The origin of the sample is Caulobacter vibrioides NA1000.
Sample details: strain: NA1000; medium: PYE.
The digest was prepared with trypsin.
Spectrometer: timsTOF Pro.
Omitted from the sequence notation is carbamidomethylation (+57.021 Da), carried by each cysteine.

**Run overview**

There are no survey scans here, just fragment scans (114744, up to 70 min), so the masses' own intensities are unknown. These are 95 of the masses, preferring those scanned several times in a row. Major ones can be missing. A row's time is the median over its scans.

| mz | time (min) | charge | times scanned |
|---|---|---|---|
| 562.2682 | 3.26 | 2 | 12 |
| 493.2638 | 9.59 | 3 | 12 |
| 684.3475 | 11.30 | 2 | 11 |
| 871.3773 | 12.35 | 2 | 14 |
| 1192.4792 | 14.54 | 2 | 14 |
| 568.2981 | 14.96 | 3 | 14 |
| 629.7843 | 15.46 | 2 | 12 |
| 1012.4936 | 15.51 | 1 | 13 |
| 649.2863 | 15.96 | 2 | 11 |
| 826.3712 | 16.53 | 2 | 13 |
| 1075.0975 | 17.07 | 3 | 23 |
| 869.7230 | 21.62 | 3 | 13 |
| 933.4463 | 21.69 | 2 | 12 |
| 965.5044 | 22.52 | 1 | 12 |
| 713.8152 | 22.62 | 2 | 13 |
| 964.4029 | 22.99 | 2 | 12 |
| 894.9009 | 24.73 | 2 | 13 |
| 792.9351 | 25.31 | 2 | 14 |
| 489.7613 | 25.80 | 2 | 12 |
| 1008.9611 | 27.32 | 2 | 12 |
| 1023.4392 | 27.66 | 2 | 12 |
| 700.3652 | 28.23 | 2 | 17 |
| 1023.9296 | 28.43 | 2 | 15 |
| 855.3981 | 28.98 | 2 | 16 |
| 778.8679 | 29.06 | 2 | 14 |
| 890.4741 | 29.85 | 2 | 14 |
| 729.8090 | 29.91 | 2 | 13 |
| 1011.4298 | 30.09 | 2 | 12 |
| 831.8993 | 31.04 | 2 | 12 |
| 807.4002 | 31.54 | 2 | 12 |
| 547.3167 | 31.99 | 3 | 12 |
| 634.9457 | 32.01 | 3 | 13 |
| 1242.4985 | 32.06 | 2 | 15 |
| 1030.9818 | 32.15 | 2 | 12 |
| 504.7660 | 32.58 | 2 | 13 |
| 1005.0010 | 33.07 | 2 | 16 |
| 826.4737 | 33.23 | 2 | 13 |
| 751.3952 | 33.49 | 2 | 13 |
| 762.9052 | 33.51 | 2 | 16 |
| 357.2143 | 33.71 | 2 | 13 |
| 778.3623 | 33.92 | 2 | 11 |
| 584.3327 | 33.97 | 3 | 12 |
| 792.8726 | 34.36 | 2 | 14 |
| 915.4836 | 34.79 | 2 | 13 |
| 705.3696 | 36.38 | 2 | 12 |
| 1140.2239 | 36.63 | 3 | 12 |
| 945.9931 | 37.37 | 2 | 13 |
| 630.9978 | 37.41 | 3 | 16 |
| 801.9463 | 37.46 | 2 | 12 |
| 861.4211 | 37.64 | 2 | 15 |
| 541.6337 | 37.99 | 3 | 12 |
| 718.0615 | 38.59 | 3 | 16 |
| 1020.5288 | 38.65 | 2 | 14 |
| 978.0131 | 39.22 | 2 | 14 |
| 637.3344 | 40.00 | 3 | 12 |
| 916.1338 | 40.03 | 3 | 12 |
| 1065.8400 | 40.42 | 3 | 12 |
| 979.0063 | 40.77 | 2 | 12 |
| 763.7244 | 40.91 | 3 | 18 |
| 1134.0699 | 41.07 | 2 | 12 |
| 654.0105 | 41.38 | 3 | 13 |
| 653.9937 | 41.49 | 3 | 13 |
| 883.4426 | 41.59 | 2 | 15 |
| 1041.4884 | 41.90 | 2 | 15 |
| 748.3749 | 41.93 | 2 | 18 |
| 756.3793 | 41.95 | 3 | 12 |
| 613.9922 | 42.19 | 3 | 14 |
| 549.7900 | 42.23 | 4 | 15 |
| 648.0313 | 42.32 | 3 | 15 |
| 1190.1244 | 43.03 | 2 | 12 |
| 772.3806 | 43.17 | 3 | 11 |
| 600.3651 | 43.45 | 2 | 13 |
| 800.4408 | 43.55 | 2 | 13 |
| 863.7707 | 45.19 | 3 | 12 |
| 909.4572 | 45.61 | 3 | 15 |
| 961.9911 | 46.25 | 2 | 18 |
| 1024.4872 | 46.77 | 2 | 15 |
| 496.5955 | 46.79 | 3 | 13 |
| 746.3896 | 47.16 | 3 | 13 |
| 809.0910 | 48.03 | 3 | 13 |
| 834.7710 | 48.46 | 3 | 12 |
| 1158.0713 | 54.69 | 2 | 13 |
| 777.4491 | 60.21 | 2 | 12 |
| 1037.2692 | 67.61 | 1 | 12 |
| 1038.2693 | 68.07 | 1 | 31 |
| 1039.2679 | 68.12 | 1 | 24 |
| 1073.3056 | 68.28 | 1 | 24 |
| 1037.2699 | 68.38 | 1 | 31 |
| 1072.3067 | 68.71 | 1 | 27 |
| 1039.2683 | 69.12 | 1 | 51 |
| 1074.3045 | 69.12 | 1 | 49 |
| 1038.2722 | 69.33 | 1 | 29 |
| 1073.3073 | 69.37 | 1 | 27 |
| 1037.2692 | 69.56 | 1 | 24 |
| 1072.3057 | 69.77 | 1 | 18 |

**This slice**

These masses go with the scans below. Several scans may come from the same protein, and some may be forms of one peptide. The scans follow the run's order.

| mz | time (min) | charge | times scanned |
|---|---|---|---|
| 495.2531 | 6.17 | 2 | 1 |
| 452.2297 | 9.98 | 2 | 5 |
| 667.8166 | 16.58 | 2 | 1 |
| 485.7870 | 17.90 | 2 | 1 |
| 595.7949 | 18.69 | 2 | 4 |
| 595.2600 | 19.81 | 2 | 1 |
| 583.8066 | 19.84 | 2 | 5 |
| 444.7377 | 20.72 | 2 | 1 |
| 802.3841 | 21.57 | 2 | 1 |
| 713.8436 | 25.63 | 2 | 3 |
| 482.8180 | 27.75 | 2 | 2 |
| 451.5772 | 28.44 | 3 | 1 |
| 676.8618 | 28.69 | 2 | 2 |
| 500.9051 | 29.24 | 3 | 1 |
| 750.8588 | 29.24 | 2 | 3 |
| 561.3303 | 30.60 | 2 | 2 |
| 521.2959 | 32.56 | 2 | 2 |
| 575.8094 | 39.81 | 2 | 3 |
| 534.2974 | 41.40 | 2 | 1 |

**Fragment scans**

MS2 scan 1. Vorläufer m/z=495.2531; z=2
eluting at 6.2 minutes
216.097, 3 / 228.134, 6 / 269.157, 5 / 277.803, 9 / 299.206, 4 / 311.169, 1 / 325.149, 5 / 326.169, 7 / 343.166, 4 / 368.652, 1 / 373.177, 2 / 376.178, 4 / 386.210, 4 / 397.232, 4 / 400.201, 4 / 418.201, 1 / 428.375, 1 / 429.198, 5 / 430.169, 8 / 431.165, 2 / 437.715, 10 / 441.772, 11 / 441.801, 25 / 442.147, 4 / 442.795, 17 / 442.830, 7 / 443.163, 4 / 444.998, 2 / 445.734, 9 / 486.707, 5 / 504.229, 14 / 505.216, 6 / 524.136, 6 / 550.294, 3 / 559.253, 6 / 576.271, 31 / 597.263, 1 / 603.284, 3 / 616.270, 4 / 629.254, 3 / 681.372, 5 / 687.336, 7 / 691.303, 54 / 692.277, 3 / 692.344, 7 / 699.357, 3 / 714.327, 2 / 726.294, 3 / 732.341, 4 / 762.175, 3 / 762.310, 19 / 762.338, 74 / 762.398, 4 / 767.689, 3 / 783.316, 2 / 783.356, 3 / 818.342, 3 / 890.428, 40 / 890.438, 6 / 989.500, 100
Matched peaks: y4 = 418.201, y6 +AS = 576.271, y7 +D = 691.303, y8 +A = 762.338, y9 +K = 890.428, b3 +VKA = 299.206, b7 = 687.336, y4-H2O = 400.201, y6-NH3 = 559.253, precursor = 989.500
Putative IDs: {"VKADASDAGR": "99%"}

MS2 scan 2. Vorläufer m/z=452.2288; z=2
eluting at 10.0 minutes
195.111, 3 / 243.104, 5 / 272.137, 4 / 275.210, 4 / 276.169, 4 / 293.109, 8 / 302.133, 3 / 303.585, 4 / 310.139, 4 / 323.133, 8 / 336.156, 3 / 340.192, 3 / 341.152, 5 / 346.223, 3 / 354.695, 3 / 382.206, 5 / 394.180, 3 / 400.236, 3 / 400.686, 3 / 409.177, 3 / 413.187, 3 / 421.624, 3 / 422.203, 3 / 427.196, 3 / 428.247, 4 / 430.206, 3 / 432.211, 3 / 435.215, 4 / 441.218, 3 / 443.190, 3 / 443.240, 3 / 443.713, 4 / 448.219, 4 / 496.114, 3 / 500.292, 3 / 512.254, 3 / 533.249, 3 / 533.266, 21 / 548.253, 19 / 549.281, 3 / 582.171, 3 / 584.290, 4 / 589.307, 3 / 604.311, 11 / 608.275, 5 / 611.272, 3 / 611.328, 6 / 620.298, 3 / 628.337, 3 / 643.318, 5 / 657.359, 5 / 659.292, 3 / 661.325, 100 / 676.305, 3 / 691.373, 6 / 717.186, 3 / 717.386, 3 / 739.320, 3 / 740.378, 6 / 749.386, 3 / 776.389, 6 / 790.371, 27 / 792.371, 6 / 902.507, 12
Matched peaks: y5 = 533.266, y6 +A = 604.311, y7 +G = 661.325, y8 +E = 790.371, y7-H2O = 643.318, precursor-NH3++ = 443.713, TAE internal = 302.133
Putative IDs: {"LEGATAEGR": "99%"}

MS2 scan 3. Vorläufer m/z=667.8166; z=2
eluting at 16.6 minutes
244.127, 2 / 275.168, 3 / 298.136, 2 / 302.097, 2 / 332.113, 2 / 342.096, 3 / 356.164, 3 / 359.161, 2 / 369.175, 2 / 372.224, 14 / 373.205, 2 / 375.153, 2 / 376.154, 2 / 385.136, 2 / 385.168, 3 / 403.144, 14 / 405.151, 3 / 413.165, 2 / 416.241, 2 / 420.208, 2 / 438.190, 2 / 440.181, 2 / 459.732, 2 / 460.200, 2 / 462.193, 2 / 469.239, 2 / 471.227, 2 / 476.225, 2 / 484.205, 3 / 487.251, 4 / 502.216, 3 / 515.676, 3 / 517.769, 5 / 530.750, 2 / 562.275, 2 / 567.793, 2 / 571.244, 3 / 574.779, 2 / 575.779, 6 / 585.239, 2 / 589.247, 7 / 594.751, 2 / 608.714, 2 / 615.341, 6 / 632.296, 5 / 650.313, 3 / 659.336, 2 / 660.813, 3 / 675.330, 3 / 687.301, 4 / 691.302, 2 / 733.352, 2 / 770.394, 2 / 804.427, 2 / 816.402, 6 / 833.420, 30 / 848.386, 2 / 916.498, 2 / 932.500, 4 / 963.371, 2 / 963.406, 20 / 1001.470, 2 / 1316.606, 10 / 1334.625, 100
Matched peaks: no ion series assigned
Putative IDs: unknown

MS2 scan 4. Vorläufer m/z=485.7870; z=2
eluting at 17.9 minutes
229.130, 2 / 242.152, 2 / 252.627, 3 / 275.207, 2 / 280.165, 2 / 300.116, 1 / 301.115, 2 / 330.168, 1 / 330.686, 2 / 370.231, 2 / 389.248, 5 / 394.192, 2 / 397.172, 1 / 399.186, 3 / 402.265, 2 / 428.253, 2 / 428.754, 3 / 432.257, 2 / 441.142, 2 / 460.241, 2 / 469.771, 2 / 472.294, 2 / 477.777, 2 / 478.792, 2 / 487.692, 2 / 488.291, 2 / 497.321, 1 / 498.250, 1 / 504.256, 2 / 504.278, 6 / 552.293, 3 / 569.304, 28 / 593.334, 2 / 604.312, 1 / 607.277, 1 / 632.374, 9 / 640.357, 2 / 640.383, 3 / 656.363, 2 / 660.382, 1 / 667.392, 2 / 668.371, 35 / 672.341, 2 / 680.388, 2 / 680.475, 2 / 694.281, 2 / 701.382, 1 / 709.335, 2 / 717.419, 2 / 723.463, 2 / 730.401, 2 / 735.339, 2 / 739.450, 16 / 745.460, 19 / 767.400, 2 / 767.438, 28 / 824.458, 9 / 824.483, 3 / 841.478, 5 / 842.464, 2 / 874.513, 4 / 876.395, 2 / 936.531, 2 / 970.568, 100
Matched peaks: y4 = 402.265, y7 +PSD = 701.382, b5 = 569.304, b6 +V = 668.371, b7 +V = 767.438, b8 +G = 824.458, precursor = 970.568, PSD internal = 300.116, PSDV internal = 399.186
Putative IDs: {"LRPSDVVGK": "95%"}

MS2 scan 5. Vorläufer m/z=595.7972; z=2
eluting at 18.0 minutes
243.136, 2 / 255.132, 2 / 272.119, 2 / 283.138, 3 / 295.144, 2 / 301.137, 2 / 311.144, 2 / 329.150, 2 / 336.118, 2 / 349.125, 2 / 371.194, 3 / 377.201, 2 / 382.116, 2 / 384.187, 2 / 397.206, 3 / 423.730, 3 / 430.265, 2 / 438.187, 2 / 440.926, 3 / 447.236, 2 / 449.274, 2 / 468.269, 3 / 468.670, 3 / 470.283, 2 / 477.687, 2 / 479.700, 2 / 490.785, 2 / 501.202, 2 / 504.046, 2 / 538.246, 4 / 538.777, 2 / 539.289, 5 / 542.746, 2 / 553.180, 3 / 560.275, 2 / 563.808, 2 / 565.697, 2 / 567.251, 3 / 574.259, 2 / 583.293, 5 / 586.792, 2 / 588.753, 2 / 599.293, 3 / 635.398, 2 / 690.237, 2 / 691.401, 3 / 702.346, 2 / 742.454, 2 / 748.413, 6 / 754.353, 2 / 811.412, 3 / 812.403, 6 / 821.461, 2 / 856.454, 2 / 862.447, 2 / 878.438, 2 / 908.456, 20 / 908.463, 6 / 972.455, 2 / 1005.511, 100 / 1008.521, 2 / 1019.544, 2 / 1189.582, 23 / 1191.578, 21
Matched peaks: y4 = 468.269, y5 +D = 583.293, y7 +DI = 811.412, y8 +P = 908.456, y9 +P = 1005.511, y10++ +A = 538.777, b4 = 283.138, y7-H2O++ = 397.206, precursor-H2O++ = 586.792, PPDID internal = 538.246
Putative IDs: {"GGAPPDIDHVGR": "99%"}

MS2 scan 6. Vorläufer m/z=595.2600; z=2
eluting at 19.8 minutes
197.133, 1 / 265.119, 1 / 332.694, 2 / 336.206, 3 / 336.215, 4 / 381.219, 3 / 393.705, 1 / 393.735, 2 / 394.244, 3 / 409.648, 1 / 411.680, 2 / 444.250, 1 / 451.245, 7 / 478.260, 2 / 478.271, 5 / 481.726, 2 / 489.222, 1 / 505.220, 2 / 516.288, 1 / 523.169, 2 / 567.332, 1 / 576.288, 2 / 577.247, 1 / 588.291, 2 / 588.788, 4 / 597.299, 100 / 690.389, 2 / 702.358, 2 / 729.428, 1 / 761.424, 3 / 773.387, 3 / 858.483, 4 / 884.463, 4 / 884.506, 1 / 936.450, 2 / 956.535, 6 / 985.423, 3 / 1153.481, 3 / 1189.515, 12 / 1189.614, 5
Matched peaks: y7++ = 411.680, y8 +Y = 985.423, b4 = 505.220, precursor = 1189.515
Putative IDs: {"GFYHCFSSGK": "90%"}

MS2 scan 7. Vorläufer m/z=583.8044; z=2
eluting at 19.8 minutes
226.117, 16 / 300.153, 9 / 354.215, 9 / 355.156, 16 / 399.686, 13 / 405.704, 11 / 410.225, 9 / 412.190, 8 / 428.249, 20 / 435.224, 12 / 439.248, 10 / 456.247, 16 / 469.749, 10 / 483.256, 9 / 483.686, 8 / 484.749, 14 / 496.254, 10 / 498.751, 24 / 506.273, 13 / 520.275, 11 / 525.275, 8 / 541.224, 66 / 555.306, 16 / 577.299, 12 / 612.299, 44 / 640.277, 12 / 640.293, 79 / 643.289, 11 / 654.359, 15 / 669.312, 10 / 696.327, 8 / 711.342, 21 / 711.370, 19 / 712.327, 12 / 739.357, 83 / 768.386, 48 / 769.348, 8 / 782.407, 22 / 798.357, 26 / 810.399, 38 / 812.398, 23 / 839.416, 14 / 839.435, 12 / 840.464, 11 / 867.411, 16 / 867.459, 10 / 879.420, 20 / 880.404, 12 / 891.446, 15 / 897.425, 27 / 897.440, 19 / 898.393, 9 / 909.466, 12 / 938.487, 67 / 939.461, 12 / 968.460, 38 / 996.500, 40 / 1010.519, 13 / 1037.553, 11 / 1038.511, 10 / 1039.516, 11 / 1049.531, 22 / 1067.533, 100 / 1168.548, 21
Matched peaks: no ion series assigned
Putative IDs: no peptide assigned

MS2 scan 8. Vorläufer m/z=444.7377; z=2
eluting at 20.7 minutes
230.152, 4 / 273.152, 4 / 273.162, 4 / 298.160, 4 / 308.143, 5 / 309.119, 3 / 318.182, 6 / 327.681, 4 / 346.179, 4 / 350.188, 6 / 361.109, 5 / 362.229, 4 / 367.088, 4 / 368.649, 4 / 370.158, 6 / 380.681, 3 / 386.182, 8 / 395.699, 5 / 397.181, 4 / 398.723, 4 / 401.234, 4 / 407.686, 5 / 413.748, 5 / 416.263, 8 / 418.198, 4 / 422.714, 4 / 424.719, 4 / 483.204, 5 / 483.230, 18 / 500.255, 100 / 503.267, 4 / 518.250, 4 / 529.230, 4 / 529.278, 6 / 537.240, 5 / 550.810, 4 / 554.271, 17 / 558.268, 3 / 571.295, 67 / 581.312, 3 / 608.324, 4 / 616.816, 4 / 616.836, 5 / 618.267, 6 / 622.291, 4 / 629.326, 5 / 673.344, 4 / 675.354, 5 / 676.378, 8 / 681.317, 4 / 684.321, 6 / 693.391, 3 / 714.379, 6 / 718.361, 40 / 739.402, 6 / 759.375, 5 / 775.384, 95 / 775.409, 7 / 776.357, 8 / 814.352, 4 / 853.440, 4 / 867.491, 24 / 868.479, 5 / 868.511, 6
Matched peaks: y4 = 500.255, y5 +A = 571.295, y6 +F = 718.361, y7 +G = 775.384, b3 +IGF = 318.182, y3-NH3 = 386.182, y4-NH3 = 483.230, y5-NH3 = 554.271, APNN internal = 397.181
Putative IDs: {"IGFAPNNR": "99%"}

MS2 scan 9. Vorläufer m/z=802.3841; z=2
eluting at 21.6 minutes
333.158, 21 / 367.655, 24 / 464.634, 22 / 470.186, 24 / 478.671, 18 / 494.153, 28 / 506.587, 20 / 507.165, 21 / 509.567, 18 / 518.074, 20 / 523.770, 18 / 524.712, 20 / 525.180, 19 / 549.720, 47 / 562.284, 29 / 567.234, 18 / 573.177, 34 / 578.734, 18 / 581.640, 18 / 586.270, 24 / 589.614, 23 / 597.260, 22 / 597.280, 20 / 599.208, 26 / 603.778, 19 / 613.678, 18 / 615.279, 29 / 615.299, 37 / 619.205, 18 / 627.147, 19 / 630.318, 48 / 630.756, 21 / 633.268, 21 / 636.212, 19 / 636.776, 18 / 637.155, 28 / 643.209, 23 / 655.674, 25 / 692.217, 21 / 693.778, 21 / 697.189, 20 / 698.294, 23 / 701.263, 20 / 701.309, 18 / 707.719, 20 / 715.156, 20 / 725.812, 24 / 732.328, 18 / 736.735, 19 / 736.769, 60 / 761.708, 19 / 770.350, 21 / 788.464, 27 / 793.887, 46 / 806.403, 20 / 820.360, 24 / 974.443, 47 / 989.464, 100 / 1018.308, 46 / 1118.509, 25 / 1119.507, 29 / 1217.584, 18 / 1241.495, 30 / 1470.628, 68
Matched peaks: y5 = 630.318, y8 +PFD = 989.464, y9 +E = 1118.509, y10 +V = 1217.584, b5 = 615.299, b8 +PFD = 974.443, b5-H2O = 597.280, y9 13C = 1119.507
Putative IDs: {"EKEVEPFDTPEQR": "90%"}

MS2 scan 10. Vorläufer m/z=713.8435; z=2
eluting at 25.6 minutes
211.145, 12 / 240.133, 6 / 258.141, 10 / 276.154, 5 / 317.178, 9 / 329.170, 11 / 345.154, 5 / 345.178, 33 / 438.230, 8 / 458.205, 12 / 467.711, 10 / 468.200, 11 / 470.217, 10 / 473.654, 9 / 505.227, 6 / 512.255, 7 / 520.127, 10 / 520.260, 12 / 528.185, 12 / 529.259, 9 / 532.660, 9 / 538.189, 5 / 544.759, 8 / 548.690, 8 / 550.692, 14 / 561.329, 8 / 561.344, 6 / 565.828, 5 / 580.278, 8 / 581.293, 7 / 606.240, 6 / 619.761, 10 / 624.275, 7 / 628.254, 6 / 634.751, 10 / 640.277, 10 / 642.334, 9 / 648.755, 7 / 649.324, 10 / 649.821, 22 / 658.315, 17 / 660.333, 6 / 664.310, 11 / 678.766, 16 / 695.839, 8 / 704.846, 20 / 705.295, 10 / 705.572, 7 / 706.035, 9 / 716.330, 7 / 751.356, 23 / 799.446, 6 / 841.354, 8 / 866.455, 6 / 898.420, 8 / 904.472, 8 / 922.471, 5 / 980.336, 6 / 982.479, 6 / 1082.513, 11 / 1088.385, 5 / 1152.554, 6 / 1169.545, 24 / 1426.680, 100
Matched peaks: y2 +EK = 276.154, y4 +ND = 505.227, y6 +FV = 751.356, y7 +F = 898.420, y9 +PS = 1082.513, y10 +S = 1169.545, y11++ +K = 649.324, b2 +EK = 258.141, b3 +S = 345.178, b5 +PS = 529.259, b8 +FFV = 922.471, b2-H2O = 240.133, b6-H2O = 658.315, b8-H2O = 904.472, a3 = 317.178, precursor-H2O++ = 704.846, precursor = 1426.680
Putative IDs: {"EKSPSFFVNDEK": "99%"}

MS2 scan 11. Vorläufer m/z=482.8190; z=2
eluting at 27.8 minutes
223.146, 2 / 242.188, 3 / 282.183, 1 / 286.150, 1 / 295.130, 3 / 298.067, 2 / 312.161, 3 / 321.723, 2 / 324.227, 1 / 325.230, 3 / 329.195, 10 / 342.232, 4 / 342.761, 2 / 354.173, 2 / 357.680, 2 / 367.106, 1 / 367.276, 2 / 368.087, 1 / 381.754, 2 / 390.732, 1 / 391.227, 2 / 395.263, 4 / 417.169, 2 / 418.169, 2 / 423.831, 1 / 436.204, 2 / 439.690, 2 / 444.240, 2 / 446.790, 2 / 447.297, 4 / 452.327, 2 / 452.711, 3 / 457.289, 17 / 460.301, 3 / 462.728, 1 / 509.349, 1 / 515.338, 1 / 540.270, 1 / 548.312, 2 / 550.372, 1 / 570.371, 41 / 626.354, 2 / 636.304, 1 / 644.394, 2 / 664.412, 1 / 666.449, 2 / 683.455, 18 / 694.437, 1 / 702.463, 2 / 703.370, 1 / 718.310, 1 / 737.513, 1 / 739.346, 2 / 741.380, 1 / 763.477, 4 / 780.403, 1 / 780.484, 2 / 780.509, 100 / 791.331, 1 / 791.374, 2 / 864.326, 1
Matched peaks: y3 +PGR = 329.195, y4 +K = 457.289, y5 +L = 570.371, y6 +L = 683.455, y6++ = 342.232, y7 +P = 780.509, y8++ +L = 447.297, b3 +ALP = 282.183, b4 +L = 395.263, y3-NH3 = 312.161, y7-NH3 = 763.477, LK internal = 242.188, LPL internal = 324.227, PLLK internal = 452.327
Putative IDs: {"ALPLLKPGR": "99%"}

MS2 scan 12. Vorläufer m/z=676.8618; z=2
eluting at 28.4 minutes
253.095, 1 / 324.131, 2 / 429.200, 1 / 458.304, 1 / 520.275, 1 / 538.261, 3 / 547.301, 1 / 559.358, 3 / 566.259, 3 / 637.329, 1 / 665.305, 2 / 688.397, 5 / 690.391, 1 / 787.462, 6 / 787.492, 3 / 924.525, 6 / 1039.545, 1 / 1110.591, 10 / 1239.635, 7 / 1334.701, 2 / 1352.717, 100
Matched peaks: y4 = 458.304, y5 +T = 559.358, y6 +E = 688.397, y7 +V = 787.462, y8 +H = 924.525, y9 +D = 1039.545, y9++ = 520.275, y10 +A = 1110.591, y11 +E = 1239.635, b4 = 429.200, b5 +H = 566.259, a5 = 538.261, precursor = 1352.717, ADH internal = 324.131
Putative IDs: {"LEADHVETGLLR": "99%"}

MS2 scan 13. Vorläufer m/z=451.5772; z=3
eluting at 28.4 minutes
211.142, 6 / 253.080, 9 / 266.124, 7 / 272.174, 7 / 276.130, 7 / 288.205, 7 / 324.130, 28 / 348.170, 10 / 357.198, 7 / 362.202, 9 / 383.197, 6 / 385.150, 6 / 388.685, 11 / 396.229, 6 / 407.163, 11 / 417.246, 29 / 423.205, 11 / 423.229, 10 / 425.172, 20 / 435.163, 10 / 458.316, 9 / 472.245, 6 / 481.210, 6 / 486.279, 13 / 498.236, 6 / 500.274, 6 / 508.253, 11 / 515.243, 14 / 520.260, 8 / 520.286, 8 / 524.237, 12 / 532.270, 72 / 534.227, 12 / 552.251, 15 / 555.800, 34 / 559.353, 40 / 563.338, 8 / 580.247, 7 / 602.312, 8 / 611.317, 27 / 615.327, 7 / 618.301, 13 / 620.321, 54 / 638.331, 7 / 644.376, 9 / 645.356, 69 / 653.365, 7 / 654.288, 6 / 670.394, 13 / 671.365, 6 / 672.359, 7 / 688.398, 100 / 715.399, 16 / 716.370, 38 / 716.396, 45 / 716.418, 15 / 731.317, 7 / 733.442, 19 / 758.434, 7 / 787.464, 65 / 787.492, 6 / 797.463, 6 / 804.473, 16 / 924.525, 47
The same neutral mass as scan 12, at another charge and at about the same time. Recurring here: scan 12's y4, y5, y6, y7, y8 and y9++.
Matched peaks: y2 +LR = 288.205, y4 +GL = 458.316, y5 +T = 559.353, y6 +E = 688.398, y7 +V = 787.464, y8 +H = 924.525, y9++ +D = 520.286, y10++ +A = 555.800, y11++ +E = 620.321, y6-H2O = 670.394, y6-NH3 = 671.365, y11-H2O++ = 611.317, b7-H2O++ = 388.685, ADH internal = 324.130
Putative IDs: {"LEADHVETGLLR": "99%"}

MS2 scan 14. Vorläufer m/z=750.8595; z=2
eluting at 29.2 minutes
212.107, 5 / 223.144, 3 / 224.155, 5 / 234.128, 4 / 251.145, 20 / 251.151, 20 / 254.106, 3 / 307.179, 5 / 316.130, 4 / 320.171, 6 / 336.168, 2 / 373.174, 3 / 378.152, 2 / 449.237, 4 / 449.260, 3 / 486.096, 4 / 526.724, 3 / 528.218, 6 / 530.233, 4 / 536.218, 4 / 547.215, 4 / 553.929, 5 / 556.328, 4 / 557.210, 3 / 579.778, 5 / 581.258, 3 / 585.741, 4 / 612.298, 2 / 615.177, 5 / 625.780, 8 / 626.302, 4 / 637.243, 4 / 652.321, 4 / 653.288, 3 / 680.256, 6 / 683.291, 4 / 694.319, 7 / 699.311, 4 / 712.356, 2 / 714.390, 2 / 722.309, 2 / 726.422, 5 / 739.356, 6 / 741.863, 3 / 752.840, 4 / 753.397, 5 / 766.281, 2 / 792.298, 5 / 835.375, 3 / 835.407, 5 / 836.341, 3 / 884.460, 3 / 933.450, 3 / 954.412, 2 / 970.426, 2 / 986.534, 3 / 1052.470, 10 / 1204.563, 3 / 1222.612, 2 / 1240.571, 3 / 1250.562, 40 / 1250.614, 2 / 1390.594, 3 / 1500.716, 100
Matched peaks: y5 = 581.258, y9 = 1052.470, y11 +PT = 1250.562, y11++ = 625.780, y12++ +H = 694.319, b2 +LH = 251.151, precursor-H2O++ = 741.863, precursor = 1500.716, HPT internal = 336.168, LCFD internal = 536.218
Putative IDs: {"LHPTPTLCFDGDK": "90%"}

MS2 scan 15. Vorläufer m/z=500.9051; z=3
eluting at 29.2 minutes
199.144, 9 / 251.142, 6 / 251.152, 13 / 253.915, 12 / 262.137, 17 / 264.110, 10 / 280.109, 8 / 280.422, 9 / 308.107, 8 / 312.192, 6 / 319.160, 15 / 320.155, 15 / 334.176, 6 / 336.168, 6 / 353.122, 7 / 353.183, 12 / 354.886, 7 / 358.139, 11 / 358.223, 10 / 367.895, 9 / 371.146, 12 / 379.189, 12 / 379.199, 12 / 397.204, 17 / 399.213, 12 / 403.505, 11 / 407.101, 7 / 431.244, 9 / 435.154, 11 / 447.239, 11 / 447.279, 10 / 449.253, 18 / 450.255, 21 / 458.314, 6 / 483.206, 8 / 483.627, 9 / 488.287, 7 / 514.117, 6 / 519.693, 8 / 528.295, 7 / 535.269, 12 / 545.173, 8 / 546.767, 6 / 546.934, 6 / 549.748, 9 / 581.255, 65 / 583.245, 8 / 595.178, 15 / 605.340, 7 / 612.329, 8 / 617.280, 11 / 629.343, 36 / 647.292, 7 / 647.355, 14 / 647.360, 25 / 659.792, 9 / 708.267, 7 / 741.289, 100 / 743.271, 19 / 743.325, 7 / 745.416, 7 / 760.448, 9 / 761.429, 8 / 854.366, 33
Matched peaks: y2 +DK = 262.137, y3 +G = 319.160, y5 +FD = 581.255, y6 +C = 741.289, y6++ = 371.146, y7 +L = 854.366, b2 +LH = 251.152, b4 +PT = 449.253, b6 +PT = 647.355, b7 +L = 760.448, y11-NH3++ = 617.280, b4-H2O = 431.244, b5-H2O = 528.295, b6-H2O = 629.343, CF-CO internal = 280.109, CF internal = 308.107, PTL internal = 312.192, HPT internal = 336.168
Putative IDs: {"LHPTPTLCFDGDK": "90%"}

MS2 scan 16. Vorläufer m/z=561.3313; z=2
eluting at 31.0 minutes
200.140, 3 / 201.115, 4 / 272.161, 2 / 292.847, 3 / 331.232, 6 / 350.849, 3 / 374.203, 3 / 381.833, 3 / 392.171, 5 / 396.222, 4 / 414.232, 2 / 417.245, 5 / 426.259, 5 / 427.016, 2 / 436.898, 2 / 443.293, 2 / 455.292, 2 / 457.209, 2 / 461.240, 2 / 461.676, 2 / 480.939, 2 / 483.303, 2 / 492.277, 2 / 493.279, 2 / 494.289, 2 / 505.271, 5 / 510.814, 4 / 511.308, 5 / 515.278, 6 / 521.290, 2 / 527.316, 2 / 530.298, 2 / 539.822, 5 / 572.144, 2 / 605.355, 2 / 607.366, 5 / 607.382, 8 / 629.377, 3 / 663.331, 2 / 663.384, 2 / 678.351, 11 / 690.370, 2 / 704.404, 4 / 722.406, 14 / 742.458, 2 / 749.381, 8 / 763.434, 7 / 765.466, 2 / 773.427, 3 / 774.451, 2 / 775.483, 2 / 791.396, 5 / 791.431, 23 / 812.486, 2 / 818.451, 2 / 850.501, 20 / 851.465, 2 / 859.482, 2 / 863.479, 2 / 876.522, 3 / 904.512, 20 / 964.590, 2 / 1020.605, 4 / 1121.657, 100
Matched peaks: y3 +IAK = 331.232, y5 +YL = 607.382, y6 +D = 722.406, y7 +K = 850.501, y9 +GL = 1020.605, y9++ = 510.814, b3 +TGL = 272.161, b5 +KD = 515.278, b6 +Y = 678.351, b7 +L = 791.431, b7++ = 396.222, b8 +I = 904.512, y2-H2O = 200.140, y6-H2O = 704.404, y7-NH3++ = 417.245, b7-H2O = 773.427, a7 = 763.434, a8 = 876.522, precursor = 1121.657, GLKD internal = 414.232
Putative IDs: {"TGLKDYLIAK": "99%"}

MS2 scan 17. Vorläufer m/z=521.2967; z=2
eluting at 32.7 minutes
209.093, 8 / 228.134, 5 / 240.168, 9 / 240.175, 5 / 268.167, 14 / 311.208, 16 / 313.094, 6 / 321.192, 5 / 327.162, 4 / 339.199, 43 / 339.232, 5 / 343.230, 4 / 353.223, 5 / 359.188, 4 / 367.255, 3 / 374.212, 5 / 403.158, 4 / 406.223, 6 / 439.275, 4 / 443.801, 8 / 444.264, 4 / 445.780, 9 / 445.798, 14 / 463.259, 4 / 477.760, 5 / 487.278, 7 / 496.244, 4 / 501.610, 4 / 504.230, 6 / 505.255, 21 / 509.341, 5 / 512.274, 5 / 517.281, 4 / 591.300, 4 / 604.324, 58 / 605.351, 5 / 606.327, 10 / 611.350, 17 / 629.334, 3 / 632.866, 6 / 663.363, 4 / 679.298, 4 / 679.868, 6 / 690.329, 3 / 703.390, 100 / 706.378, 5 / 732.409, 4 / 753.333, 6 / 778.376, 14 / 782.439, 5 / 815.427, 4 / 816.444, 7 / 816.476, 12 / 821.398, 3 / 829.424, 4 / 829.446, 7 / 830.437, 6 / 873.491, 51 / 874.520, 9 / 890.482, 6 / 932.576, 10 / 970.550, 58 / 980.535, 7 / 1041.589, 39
Matched peaks: y4 = 505.255, y5 +V = 604.324, y6 +V = 703.390, y7 +I = 816.476, y8 +G = 873.491, y9 +P = 970.550, b4 = 339.199, b4-H2O = 321.192, a4 = 311.208, precursor = 1041.589, PGI internal = 268.167
Putative IDs: {"APGIVVLCGR": "99%"}

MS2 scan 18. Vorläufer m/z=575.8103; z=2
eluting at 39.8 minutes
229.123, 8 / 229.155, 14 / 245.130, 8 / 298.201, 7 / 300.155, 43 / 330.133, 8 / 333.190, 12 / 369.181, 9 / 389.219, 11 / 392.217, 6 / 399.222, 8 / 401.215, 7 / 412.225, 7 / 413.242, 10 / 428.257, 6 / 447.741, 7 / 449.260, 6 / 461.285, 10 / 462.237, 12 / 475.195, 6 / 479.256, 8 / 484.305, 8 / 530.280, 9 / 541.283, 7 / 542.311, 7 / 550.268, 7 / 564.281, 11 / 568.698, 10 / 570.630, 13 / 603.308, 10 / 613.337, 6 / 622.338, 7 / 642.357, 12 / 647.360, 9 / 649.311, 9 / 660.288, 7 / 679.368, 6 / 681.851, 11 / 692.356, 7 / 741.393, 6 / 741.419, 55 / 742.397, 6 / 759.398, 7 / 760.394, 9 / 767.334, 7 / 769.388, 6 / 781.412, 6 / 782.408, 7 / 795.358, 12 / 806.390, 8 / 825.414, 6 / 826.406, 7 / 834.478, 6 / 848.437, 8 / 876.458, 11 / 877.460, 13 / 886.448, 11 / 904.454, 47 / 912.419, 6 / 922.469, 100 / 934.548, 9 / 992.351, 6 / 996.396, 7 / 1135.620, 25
Matched peaks: y2 +PL = 229.155, y3 +Y = 392.217, b5 = 603.308, b7 +VG = 759.398, b8 +Y = 922.469, b7-H2O = 741.393, b8-H2O = 904.454, PFVG internal = 401.215, PFVGY internal = 564.281
Putative IDs: {"ETKPFVGYPL": "90%"}

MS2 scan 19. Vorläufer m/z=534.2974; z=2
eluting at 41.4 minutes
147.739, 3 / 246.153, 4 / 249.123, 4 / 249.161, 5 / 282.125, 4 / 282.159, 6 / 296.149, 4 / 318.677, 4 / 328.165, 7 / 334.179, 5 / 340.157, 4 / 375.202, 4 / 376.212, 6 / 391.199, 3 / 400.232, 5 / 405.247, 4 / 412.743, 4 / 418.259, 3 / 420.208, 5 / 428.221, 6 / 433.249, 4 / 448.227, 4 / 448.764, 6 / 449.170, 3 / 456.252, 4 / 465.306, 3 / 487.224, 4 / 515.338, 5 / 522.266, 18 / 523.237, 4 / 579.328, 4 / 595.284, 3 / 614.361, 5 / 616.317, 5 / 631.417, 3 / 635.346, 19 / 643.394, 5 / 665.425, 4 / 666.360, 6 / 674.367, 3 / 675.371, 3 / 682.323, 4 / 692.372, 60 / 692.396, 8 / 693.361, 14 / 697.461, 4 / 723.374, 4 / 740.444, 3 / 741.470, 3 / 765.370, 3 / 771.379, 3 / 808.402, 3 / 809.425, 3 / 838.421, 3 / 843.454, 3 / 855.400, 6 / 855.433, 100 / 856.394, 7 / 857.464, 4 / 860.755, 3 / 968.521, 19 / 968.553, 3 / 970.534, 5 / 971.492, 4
Matched peaks: y2 +AR = 246.153, y3 +E = 375.202, y4 +F = 522.266, y5 +L = 635.346, y6 +G = 692.372, y7 +Y = 855.433, y7++ = 428.221, y8 +L = 968.521, b4 = 433.249, y6-H2O = 674.367, y7-NH3 = 838.421, a4 = 405.247
Putative IDs: {"VLYGLFEAR": "99%"}

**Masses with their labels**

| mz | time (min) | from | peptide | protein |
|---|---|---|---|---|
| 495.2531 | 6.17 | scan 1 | VKADASDAGR | dnaG |
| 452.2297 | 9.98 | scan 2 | LEGATAEGR | dnaG |
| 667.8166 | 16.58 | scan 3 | not assigned | - |
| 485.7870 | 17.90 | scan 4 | LRPSDVVGK | dnaG |
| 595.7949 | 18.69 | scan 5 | GGAPPDIDHVGR | Tat pathway signal protein (A0A0H3C433) |
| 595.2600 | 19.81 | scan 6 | GFYHCFSSGK | dnaG |
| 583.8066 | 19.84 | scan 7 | not assigned | - |
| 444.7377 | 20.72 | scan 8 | IGFAPNNR | dnaG |
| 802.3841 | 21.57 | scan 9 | EKEVEPFDTPEQR | dnaG |
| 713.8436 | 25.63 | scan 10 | EKSPSFFVNDEK | dnaG |
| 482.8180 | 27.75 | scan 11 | ALPLLKPGR | dnaG |
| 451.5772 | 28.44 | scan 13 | LEADHVETGLLR | dnaG |
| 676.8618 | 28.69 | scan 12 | LEADHVETGLLR | dnaG |
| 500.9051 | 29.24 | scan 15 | LHPTPTLCFDGDK | dnaG |
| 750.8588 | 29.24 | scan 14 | LHPTPTLCFDGDK | dnaG |
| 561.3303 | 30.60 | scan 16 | TGLKDYLIAK | dnaG |
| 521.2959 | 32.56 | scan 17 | APGIVVLCGR | trmD |
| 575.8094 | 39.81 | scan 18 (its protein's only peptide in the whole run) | ETKPFVGYPL | Lrp-family transcriptional regulator (A0A0H3C676) (rests on one peptide) |
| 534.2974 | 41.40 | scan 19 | VLYGLFEAR | dnaG |

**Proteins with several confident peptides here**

- Scans 1, 2, 4, 6, 8, 9, 10, 11, 12, 13, 14, 15, 16 and 19: 12 peptides of DNA primase (dnaG, A0A0H3CCD7). These scans cover residues 15-23, 43-64, 154-171, 242-250, 303-315, 328-336, 379-391, 431-440, 460-468 and 525-536 of its 643 residues.